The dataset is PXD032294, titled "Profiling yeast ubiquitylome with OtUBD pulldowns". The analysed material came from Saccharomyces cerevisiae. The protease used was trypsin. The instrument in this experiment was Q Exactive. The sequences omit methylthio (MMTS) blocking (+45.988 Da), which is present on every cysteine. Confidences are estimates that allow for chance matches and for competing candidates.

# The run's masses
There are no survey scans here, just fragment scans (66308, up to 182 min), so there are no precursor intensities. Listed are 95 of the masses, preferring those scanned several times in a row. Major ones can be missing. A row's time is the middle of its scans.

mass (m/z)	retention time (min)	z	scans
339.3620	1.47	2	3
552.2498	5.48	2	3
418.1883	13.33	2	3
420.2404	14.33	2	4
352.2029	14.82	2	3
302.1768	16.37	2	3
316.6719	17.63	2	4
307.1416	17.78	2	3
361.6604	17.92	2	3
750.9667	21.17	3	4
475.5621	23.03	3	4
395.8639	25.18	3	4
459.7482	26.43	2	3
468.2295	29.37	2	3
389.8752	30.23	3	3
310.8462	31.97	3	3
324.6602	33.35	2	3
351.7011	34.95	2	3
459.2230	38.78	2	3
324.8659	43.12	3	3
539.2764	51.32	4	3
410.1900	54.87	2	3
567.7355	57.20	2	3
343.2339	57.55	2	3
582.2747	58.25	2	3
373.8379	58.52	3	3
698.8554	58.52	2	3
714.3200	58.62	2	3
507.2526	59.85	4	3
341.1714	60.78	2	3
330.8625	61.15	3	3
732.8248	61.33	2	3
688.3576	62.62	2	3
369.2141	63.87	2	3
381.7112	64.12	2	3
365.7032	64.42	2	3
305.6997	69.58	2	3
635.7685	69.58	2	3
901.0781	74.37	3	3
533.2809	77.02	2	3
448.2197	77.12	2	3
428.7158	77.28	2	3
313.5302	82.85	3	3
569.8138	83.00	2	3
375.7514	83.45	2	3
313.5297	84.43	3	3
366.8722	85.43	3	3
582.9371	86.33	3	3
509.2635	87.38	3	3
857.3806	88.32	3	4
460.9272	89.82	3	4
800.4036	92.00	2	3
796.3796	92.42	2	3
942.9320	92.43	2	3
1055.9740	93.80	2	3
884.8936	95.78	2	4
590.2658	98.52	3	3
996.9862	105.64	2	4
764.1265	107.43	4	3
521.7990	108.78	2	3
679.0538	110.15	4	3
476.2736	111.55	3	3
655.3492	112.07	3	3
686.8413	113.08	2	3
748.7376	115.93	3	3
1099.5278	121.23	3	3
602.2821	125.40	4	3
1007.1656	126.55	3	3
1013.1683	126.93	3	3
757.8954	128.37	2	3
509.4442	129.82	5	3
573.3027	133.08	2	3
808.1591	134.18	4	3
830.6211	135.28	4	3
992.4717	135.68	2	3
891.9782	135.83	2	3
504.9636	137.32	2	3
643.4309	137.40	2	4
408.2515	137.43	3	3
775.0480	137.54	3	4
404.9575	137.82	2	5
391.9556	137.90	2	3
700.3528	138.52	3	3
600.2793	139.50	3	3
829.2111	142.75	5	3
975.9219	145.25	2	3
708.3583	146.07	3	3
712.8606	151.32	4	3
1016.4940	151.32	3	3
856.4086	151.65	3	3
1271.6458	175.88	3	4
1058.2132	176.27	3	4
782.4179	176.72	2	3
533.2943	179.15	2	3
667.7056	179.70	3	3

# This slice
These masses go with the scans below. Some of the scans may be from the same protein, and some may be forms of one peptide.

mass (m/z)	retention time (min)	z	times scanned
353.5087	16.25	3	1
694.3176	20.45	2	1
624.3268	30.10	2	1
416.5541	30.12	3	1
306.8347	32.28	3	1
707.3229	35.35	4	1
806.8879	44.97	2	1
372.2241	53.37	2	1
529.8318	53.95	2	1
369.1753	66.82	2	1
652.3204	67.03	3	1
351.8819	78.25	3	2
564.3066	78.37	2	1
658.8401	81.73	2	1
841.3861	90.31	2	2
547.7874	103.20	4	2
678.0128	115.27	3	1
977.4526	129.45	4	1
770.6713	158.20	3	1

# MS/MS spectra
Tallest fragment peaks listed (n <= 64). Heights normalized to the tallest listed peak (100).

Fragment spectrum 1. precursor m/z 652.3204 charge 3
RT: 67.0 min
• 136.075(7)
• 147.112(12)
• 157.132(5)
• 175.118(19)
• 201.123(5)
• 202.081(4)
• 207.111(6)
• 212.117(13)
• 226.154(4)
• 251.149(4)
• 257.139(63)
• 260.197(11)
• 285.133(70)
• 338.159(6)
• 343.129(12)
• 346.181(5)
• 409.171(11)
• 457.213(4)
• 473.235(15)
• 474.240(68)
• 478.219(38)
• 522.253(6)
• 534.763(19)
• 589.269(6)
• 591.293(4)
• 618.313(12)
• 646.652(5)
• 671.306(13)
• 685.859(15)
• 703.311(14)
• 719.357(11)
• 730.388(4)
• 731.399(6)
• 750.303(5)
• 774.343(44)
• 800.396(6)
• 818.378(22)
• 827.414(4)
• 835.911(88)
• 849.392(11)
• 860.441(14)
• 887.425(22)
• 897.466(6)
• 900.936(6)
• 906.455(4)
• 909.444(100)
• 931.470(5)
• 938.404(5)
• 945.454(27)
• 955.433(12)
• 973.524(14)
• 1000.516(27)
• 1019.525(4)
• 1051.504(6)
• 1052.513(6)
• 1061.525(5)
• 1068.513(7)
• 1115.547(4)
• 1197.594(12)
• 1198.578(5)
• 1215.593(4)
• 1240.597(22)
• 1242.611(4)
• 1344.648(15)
Suggested sequence: HFANDRVDIIANDQGNR (0.99)
Source protein: Heat shock protein SSA1 (SSA1, P10591)
Peak assignments:
mz,ion
175.118,y1
257.139,a2
285.133,b2
338.159,b3-18
346.181,y3
457.213,y4-17
474.240,y4
478.219,b8^2
534.763,b9^2
589.269,y5
618.313,b11-17^2
646.652,parent-17^3
685.859,y12^2
703.311,y6
774.343,y7
800.396,y14^2
835.911,y15^2
887.425,y8
900.936,y16-17^2
909.444,y16^2
938.404,b8-17
955.433,b8
1000.516,y9
1051.504,b9-17
1052.513,b9-17+i
1068.513,b9
1115.547,y10
1197.594,y11-17

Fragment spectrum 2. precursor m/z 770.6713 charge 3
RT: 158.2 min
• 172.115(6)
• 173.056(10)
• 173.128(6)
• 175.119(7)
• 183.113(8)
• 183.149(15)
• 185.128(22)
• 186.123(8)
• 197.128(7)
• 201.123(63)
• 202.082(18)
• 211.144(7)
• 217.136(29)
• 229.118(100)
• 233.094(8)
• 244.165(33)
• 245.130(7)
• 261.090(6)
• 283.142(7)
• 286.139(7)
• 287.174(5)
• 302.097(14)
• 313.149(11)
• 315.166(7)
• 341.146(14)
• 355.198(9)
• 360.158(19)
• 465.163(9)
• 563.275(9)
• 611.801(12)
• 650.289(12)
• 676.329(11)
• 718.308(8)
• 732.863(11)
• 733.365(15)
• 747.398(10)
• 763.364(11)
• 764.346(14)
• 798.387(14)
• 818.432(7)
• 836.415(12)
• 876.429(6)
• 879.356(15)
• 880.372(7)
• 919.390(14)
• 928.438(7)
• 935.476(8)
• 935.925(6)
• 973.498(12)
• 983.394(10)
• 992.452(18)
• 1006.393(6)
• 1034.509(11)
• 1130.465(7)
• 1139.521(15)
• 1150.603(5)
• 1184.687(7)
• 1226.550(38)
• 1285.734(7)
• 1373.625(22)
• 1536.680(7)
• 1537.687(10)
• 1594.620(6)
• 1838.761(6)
Suggested sequence: VEMIGDEYFSFLDNCKEPK (0.90)
Source protein: T-complex protein 1 subunit gamma (CCT3, P39077)
Peak assignments:
mz,ion
173.056,int(GD)
201.123,a2
217.136,int(MI-28)
229.118,b2
233.094,int(EM-28)
244.165,y2
245.130,int(MI)
261.090,int(EM)
286.139,int(IGD)
302.097,int(GDE)
355.198,y3-18
360.158,b3
465.163,int(GDEY)
764.346,y6
919.390,y15^2
992.452,y8
1139.521,y9
1226.550,y10
1373.625,y11
1536.680,y12
1537.687,y12+i

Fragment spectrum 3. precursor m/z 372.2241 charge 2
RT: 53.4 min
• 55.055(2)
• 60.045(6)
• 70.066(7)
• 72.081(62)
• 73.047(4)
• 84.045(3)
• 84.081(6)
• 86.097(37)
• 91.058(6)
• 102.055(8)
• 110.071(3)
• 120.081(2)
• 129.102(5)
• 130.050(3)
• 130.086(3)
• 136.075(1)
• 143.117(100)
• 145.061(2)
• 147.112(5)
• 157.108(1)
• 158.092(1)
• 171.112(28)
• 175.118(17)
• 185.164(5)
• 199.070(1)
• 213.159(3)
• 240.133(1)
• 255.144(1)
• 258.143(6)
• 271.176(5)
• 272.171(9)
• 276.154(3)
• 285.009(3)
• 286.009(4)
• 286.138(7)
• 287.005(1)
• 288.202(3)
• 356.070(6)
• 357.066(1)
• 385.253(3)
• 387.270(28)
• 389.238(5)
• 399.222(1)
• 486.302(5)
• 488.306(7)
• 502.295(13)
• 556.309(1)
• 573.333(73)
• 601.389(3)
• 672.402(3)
Suggested sequence: AVADVIR (0.99)
Source protein: T-complex protein 1 subunit gamma (CCT3, P39077) (or a close relative)
Peak assignments:
mz,ion
72.081,immonium V
86.097,immonium L/I
143.117,a2
157.108,y1-18
158.092,y1-17
171.112,b2
175.118,y1
185.164,int(VI-28)
213.159,int(VI)
271.176,y2-17
286.138,int(VAD)
288.202,y2
387.270,y3
399.222,int(ADVI)
502.295,y4
556.309,y5-17
573.333,y5
672.402,y6

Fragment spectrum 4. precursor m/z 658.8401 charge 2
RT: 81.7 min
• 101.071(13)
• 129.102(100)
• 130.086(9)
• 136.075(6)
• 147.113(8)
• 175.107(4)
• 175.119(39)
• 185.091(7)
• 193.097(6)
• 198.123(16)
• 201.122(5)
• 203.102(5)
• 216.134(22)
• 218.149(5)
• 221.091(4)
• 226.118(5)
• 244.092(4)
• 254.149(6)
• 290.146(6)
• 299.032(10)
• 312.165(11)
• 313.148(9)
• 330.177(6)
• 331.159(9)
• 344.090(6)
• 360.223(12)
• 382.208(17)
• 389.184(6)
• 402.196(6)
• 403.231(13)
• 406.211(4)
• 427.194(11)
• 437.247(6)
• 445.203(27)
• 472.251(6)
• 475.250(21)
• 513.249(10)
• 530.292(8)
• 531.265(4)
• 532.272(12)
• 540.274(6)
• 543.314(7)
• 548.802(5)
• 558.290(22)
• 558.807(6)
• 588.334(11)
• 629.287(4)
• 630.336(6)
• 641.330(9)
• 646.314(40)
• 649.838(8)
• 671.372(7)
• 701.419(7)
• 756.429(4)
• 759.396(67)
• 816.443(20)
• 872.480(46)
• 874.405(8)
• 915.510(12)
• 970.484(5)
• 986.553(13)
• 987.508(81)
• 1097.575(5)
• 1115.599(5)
Suggested sequence: GGSKDILNEIDR (0.90)
Source protein: T-complex protein 1 subunit gamma (CCT3, P39077)
Peak assignments:
mz,ion
175.119,y1
198.123,int(SK-18)
216.134,int(SK)
244.092,int(NE)
290.146,y2
312.165,b4-18
313.148,b4-17
330.177,b4
331.159,int(SKD)
403.231,y3
427.194,b5-18
445.203,b5
530.292,a6
532.272,y4
540.274,b6-18
558.290,b6
629.287,y5-17
630.336,y11^2
646.314,y5
649.838,parent-18^2
671.372,b7
759.396,y6
872.480,y7
970.484,y8-17
987.508,y8
1115.599,y9

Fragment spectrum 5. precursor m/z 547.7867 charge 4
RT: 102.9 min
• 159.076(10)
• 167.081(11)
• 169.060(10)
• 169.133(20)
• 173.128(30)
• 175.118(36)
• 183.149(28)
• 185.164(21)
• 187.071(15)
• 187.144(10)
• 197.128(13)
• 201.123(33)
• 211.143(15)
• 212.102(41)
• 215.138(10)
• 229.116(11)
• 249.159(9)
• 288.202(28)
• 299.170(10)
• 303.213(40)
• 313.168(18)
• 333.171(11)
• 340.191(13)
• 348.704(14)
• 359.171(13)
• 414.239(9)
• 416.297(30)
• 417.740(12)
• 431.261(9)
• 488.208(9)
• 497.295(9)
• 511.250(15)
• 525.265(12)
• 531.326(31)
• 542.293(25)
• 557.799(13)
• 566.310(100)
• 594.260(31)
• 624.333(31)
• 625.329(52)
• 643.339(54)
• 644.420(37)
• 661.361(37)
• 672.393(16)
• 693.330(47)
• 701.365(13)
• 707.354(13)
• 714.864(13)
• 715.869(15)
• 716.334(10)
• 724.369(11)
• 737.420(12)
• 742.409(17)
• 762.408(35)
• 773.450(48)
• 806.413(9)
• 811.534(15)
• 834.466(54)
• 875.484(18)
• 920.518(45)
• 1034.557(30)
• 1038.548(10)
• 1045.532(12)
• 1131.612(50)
Suggested sequence: KDLGQTVEGEPNFEIDIKR (0.99)
Source protein: T-complex protein 1 subunit gamma (CCT3, P39077)
Peak assignments:
mz,ion
159.076,int(EG-28)
169.060,int(EG-18)
173.128,int(TV-28)
175.118,y1
187.071,int(EG)
201.123,int(TV)
212.102,int(PN)
229.116,int(DL)
299.170,int(LGQ)
303.213,y2
313.168,b6-18^2
359.171,int(PNF)
414.239,b4
416.297,y3
525.265,b5-17
531.326,y4
542.293,b5
557.799,y9-17^2
566.310,y9^2
625.329,b6-18
643.339,b6
714.864,y12-18^2
742.409,b7
773.450,y6
920.518,y7
1034.557,y8
1131.612,y9

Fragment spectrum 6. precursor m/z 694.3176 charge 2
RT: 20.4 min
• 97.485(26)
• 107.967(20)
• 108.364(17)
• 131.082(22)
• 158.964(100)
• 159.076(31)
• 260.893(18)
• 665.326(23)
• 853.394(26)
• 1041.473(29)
Suggested sequence: SASTSTSTSTSTNR (0.90)
Source protein: Down-regulator of invasive growth 1 (DIG1, Q03063)
Peak assignments:
mz,ion
131.082,a2
159.076,b2
665.326,y6
853.394,y8
1041.473,y10

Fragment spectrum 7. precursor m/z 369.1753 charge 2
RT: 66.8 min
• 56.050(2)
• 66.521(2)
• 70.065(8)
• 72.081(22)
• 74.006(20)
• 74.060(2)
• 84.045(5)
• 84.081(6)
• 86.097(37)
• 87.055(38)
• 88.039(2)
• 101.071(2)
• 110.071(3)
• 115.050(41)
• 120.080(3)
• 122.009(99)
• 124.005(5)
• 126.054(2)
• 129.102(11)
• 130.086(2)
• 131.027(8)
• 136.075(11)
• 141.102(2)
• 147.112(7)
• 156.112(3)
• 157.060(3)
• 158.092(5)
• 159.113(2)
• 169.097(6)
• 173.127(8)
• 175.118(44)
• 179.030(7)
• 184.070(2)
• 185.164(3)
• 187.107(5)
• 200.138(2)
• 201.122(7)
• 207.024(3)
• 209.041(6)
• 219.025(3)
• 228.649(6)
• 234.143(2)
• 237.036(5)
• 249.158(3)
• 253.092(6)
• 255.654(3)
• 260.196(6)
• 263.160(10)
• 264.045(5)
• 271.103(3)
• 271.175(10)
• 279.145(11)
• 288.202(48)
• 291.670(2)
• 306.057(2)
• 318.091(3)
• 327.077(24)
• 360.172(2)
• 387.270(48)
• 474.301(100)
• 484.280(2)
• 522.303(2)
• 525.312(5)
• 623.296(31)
Suggested sequence: GGCSVLR (0.99)
Source protein: T-complex protein 1 subunit gamma (CCT3, P39077)
Peak assignments:
mz,ion
72.081,immonium V
86.097,immonium L/I
87.055,a2
115.050,b2
158.092,y1-17
159.113,int(SV-28)
169.097,int(SV-18)
175.118,y1
179.030,int(GC-28)
187.107,int(SV)
207.024,int(GC)
209.041,int(CS-28)
219.025,int(CS-18)
228.649,y4-18^2
237.036,int(CS)
264.045,b3
271.175,y2-17
288.202,y2
360.172,parent-18^2
387.270,y3
474.301,y4
623.296,y5

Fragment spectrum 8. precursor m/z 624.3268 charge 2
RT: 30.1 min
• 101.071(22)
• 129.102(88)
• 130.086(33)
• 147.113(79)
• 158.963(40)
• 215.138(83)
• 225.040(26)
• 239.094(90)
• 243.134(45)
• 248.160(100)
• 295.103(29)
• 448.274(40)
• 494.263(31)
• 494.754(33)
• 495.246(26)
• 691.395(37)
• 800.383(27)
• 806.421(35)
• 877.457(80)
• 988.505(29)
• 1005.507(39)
Suggested sequence: LEQADKDTVTK (0.99)
Source protein: Heat shock protein SSA1 (SSA1, P10591)
Peak assignments:
mz,ion
101.071,immonium Q
129.102,y1-18
130.086,y1-17
147.113,y1
215.138,a2
243.134,b2
248.160,y2
448.274,y4
494.263,y9-18^2
494.754,y9-17^2
691.395,y6
800.383,b7
806.421,y7
877.457,y8
1005.507,y9

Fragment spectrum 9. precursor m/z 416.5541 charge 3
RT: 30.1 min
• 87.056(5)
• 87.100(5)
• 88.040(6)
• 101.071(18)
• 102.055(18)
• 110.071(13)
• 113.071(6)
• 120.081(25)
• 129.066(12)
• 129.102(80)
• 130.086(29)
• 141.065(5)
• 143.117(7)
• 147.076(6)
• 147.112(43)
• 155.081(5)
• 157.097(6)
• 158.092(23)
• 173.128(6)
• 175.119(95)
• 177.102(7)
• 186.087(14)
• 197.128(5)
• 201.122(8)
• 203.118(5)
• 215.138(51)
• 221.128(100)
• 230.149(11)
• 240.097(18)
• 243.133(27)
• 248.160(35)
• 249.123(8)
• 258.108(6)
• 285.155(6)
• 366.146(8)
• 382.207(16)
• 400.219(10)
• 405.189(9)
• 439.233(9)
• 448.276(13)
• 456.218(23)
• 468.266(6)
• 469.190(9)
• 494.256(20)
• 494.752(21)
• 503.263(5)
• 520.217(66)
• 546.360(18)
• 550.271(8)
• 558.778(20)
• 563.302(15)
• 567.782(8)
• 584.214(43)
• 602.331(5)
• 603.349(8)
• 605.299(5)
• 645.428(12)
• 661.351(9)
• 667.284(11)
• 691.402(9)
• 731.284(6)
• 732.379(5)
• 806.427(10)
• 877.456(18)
Same neutral mass as scan 8, in a different charge state and at about the same time. The peaks in common include that scan's b2, y1, y2, y4, y6, y7 and y8.
Suggested sequence: LEQADKDTVTK (0.99)
Source protein: Heat shock protein SSA1 (SSA1, P10591)
Peak assignments:
mz,ion
88.040,immonium D
101.071,immonium Q
102.055,immonium E
129.102,y1-18
130.086,y1-17
147.112,y1
215.138,a2
230.149,y2-18
243.133,b2
248.160,y2
439.233,y8^2
448.276,y4
494.256,y9-18^2
494.752,y9-17^2
503.263,y9^2
558.778,y10-18^2
563.302,y5
567.782,y10^2
691.402,y6
806.427,y7
877.456,y8

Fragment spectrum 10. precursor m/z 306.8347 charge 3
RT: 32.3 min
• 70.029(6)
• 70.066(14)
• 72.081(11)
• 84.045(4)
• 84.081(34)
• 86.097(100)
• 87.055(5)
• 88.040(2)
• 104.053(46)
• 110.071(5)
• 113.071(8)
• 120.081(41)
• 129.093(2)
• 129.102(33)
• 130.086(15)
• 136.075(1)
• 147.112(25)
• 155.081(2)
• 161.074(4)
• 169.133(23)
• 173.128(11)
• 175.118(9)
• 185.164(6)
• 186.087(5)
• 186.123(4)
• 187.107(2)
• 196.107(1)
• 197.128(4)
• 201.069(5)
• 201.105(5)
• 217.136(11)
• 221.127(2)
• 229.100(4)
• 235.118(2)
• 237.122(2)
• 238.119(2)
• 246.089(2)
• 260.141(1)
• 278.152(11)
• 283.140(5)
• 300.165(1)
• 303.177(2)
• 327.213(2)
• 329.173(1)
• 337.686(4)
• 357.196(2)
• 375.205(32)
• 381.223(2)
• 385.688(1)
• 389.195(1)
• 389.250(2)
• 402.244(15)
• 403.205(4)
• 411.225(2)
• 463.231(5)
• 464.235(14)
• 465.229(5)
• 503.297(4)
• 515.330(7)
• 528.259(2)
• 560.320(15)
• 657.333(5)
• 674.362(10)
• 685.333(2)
Suggested sequence: LMNGKPMK (0.99)
Source protein: Plasma membrane ATPase 1 (PMA1, P05030)
Peak assignments:
mz,ion
70.066,immonium P
84.081,immonium K-17
86.097,immonium L/I
87.055,immonium N
104.053,immonium M
129.102,y1-18
130.086,y1-17
147.112,y1
186.123,int(GK)
201.105,int(PM-28)
217.136,a2
229.100,int(PM)
246.089,int(MN)
260.141,y2-18
278.152,y2
300.165,int(NGK)
329.173,y6-17^2
337.686,y6^2
357.196,y3-18
375.205,y3
403.205,y7^2
503.297,y4
560.320,y5
657.333,y6-17
674.362,y6

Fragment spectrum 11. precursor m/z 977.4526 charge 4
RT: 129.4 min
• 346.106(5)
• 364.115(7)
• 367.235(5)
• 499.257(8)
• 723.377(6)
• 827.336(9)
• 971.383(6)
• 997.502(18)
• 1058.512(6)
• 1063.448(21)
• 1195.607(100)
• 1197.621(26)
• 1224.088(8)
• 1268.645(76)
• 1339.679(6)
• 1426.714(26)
Suggested sequence: SSWHEAEPNKDEEEGTDLAIEDGAVPTPTFTTFQR as its M+2 isotope (0.60); else something unlisted (0.40)
Source protein: Down-regulator of invasive growth 1 (DIG1, Q03063), if the peptide is right
Peak assignments:
mz,ion
499.257,y8^2
827.336,b7
971.383,b17^2
997.502,y8
1063.448,b19^2
1195.607,y10

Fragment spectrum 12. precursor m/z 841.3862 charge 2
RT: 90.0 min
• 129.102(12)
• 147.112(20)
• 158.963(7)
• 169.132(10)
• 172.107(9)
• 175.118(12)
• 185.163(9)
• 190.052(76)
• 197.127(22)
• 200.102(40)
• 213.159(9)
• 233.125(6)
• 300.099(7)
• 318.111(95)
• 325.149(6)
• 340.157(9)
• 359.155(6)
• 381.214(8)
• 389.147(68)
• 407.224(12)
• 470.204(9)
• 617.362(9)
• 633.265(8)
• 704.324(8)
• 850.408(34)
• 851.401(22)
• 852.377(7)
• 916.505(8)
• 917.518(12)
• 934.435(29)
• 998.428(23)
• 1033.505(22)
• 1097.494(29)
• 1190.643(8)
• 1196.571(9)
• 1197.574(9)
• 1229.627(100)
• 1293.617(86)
Suggested sequence: [+42.0106]-M[+15.9949]QAPVVFM[+15.9949]NASQER (0.99)
Source protein: T-complex protein 1 subunit gamma (CCT3, P39077)
Peak assignments:
mz,ion
169.132,int(PV-28)
172.107,int(QA-28)
175.118,y1
190.052,b1
197.127,int(PV)
200.102,int(QA)
300.099,b2-18
318.111,b2
325.149,b3-64
389.147,b3
704.324,y6
934.435,y8-64
998.428,y8
1033.505,y9-64
1097.494,y9
1196.571,y10
1197.574,y10+i
1229.627,y11-64
1293.617,y11
Probably co-isolated: ATDAMTTAPTTPIPYK (2+, m/z 839.92): y1 147.112, b4 359.155, y3 407.224, y5 617.362, y8 916.505

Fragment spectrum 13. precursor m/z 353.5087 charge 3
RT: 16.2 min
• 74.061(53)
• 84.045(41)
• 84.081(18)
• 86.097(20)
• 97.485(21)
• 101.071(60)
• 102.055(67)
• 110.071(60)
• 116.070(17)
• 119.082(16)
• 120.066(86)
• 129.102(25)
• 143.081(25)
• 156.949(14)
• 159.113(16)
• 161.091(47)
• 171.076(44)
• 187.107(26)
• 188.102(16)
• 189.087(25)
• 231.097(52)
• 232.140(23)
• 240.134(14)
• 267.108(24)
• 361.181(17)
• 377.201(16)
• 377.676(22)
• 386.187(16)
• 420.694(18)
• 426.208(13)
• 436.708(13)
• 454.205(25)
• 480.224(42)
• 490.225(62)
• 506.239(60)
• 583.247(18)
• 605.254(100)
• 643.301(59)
Suggested sequence: VSTQHEKET (0.99)
Source protein: Plasma membrane ATPase 1 (PMA1, P05030)
Peak assignments:
mz,ion
74.061,immonium T
84.045,immonium E-18
84.081,immonium K-17
101.071,immonium Q
102.055,y1-18
110.071,immonium H
120.066,y1
159.113,a2
161.091,int(ST-28)
171.076,int(ST-18)
187.107,b2
189.087,int(ST)
231.097,y2-18
267.108,int(HE)
377.201,y3
377.676,y6-17^2
386.187,y6^2
436.708,y7^2
454.205,int(STQH)
480.224,y8^2
506.239,y4
643.301,y5

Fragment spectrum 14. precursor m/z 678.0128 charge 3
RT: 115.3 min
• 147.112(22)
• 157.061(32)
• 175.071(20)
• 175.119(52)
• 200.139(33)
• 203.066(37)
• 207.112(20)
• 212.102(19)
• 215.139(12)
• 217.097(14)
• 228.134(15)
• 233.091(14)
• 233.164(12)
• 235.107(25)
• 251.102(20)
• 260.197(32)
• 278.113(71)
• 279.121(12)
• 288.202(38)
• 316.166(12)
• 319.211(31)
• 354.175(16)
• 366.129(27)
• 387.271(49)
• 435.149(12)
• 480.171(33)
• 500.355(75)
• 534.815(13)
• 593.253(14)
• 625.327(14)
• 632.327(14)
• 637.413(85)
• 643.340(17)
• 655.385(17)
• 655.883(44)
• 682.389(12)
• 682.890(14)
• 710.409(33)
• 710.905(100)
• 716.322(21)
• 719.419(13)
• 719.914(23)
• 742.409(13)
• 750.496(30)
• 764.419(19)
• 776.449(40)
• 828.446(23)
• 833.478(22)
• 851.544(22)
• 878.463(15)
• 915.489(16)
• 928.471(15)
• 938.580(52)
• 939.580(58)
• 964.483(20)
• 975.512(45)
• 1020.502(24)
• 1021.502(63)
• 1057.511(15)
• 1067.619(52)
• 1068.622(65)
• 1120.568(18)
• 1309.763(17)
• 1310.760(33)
Compared with scan 5, this peptide measures about 156.10 Da lighter. The peaks in common include that scan's b6 and b7. Shifted by that mass: that scan's y2 to 147.112 (y1 here), y3 to 260.197 (y2 here), y7 to 764.419 (y6 here), y8 to 878.463 (y7 here), y9 to 975.512 (y8 here).
Suggested sequence: KDLGQTVEGEPNFEIDIK (0.90)
Source protein: T-complex protein 1 subunit gamma (CCT3, P39077)
Peak assignments:
mz,ion
147.112,y1
260.197,y2
625.327,b6-18
643.340,b6
742.409,b7
764.419,y6
878.463,y7
928.471,b9
975.512,y8
1057.511,b10

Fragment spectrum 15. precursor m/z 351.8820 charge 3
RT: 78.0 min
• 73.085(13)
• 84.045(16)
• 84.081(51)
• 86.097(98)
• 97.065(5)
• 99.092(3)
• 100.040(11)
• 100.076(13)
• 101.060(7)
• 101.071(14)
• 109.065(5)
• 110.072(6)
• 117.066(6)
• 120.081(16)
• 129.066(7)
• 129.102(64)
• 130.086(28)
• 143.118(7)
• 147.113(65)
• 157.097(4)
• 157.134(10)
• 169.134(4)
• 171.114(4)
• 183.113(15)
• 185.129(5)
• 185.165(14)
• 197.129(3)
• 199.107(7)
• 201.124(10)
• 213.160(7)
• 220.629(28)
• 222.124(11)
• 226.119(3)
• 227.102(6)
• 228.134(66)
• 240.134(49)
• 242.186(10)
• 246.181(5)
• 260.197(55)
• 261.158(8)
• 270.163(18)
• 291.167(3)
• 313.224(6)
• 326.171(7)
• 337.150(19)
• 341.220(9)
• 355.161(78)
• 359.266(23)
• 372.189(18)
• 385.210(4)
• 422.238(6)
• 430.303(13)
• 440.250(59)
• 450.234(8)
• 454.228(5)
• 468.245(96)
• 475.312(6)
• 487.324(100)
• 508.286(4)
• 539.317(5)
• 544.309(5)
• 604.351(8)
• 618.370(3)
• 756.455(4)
Suggested sequence: no reliable match

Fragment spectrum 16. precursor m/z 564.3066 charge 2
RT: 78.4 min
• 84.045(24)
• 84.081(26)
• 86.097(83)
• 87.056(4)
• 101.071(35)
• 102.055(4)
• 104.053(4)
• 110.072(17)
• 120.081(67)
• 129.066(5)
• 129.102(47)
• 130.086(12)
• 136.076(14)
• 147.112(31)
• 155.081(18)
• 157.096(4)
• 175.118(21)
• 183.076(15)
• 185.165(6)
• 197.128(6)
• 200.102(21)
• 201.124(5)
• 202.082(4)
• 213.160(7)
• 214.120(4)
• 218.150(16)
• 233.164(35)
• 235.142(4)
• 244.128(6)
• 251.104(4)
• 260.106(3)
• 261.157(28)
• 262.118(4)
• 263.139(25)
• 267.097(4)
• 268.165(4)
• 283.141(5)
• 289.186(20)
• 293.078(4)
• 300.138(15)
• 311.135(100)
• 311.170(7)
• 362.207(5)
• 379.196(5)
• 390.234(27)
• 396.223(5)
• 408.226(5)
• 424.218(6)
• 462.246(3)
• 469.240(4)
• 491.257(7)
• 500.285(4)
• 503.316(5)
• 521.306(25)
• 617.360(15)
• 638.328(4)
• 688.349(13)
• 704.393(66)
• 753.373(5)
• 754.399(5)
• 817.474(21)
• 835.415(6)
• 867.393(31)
Suggested sequence: [-17.0265]-QAQISNITAAK (0.99)
Source protein: T-complex protein 1 subunit gamma (CCT3, P39077)
Peak assignments:
mz,ion
84.045,a1
84.081,immonium K-17
86.097,immonium L/I
87.056,immonium N
101.071,immonium Q
129.102,y1-18
130.086,y1-17
147.112,y1
155.081,a2
183.076,b2
200.102,int(AQ)
201.124,y2-17
202.082,int(SN)
218.150,y2
244.128,int(TAA)
283.141,a3
289.186,y3
311.135,b3
390.234,y4
396.223,a4
424.218,b4
503.316,y5
617.360,y6
704.393,y7
817.474,y8

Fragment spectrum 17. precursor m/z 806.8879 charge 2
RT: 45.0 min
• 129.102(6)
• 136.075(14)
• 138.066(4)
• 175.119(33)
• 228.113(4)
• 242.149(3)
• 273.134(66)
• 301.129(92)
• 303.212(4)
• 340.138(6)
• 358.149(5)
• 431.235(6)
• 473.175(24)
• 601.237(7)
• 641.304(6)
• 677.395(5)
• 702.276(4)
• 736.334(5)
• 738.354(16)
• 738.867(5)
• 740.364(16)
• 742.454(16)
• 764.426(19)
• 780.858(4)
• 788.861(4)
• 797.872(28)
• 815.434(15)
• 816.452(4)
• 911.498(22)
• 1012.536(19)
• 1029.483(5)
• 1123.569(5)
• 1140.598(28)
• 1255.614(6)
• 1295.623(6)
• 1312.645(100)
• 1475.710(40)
Suggested sequence: HYGDQTFSSSTVKR (0.99)
Source protein: Plasma membrane ATPase 1 (PMA1, P05030)
Peak assignments:
mz,ion
136.075,immonium Y
175.119,y1
273.134,a2
301.129,b2
303.212,y2
340.138,b3-18
358.149,b3
473.175,b4
601.237,b5
677.395,y6
702.276,b6
738.354,y13^2
764.426,y7
797.872,parent-18^2
911.498,y8
1012.536,y9
1123.569,y10-17
1140.598,y10
1255.614,y11
1295.623,y12-17
1312.645,y12
1475.710,y13

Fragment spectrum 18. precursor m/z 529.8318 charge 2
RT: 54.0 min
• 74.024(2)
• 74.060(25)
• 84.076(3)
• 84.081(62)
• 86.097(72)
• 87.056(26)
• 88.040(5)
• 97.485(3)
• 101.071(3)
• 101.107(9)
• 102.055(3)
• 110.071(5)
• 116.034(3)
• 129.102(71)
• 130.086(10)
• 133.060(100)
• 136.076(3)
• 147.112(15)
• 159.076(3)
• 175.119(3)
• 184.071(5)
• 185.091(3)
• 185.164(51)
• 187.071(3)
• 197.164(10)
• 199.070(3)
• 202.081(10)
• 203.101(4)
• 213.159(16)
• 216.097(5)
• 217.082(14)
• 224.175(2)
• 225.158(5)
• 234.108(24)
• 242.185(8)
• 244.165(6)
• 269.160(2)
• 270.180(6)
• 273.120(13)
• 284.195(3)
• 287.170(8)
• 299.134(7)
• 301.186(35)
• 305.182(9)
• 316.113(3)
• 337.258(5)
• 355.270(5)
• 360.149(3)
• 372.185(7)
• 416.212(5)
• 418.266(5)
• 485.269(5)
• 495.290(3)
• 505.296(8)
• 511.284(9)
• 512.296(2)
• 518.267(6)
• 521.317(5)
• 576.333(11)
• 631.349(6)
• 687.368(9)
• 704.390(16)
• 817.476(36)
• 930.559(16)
Suggested sequence: KLIQASIGTK (0.99)
Source protein: T-complex protein 1 subunit gamma (CCT3, P39077)
Peak assignments:
mz,ion
74.060,immonium T
84.081,immonium K-17
86.097,immonium L/I
101.071,immonium Q
101.107,a1
129.102,y1-18
130.086,y1-17
147.112,y1
224.175,b2-18
225.158,b2-17
242.185,b2
287.170,y3-18
305.182,y3
337.258,b3-18
355.270,b3
418.266,y4
505.296,y5
521.317,parent-17^2
576.333,y6
687.368,y7-17
704.390,y7
817.476,y8
930.559,y9

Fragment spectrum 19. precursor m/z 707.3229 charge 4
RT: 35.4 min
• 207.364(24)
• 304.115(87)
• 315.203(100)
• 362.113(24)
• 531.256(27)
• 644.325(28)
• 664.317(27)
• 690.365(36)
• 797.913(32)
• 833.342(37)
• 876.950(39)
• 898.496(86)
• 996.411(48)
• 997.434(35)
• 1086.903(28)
Suggested sequence: M[+15.9949]TDTSSSSSSSSASSVSAHQPTQEKPAK (0.60); else something unlisted (0.40)
Source protein: Plasma membrane ATPase 1 (PMA1, P05030), if the peptide is right
Peak assignments:
mz,ion
304.115,int(DTS)
315.203,y3
797.913,y15^2
876.950,y17^2
898.496,y8

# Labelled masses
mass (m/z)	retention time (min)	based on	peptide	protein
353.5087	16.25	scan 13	VSTQHEKET	PMA1
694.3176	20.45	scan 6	SASTSTSTSTSTNR	DIG1
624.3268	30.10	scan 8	LEQADKDTVTK	SSA1
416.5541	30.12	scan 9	LEQADKDTVTK	SSA1
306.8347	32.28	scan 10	LMNGKPMK	PMA1
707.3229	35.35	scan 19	M[+15.9949]TDTSSSSSSSSASSVSAHQPTQEKPAK (uncertain)	PMA1, if the peptide is right
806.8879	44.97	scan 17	HYGDQTFSSSTVKR	PMA1
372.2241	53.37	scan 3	AVADVIR	CCT3 (or a close relative)
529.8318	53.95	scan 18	KLIQASIGTK	CCT3
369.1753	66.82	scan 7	GGCSVLR	CCT3
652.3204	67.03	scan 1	HFANDRVDIIANDQGNR	SSA1
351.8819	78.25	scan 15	no label	-
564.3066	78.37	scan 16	[-17.0265]-QAQISNITAAK	CCT3
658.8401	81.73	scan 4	GGSKDILNEIDR	CCT3
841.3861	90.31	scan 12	[+42.0106]-M[+15.9949]QAPVVFM[+15.9949]NASQER	CCT3
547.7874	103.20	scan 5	KDLGQTVEGEPNFEIDIKR	CCT3
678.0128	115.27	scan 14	KDLGQTVEGEPNFEIDIK	CCT3
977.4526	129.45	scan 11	SSWHEAEPNKDEEEGTDLAIEDGAVPTPTFTTFQR as its M+2 isotope (uncertain)	DIG1, if the peptide is right
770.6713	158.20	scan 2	VEMIGDEYFSFLDNCKEPK	CCT3

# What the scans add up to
- Scans 1, 8 and 9: 2 peptides of Heat shock protein SSA1 (SSA1, P10591). These scans cover residues 18-34 and 557-567 of its 642 residues.
- Scans 2, 3, 4, 5, 7, 12, 14, 16 and 18: 9 peptides of T-complex protein 1 subunit gamma (CCT3, P39077). These scans cover residues 1-14, 19-36, 153-162, 184-202, 312-318, 357-375 and 383-394 of its 534 residues. 1 of the peptides could also come from a close relative.
- Scans 10, 13 and 17: 3 peptides of Plasma membrane ATPase 1 (PMA1, P05030). These scans cover residues 240-253, 885-892 and 910-918 of its 918 residues. Scan 19 may belong here too.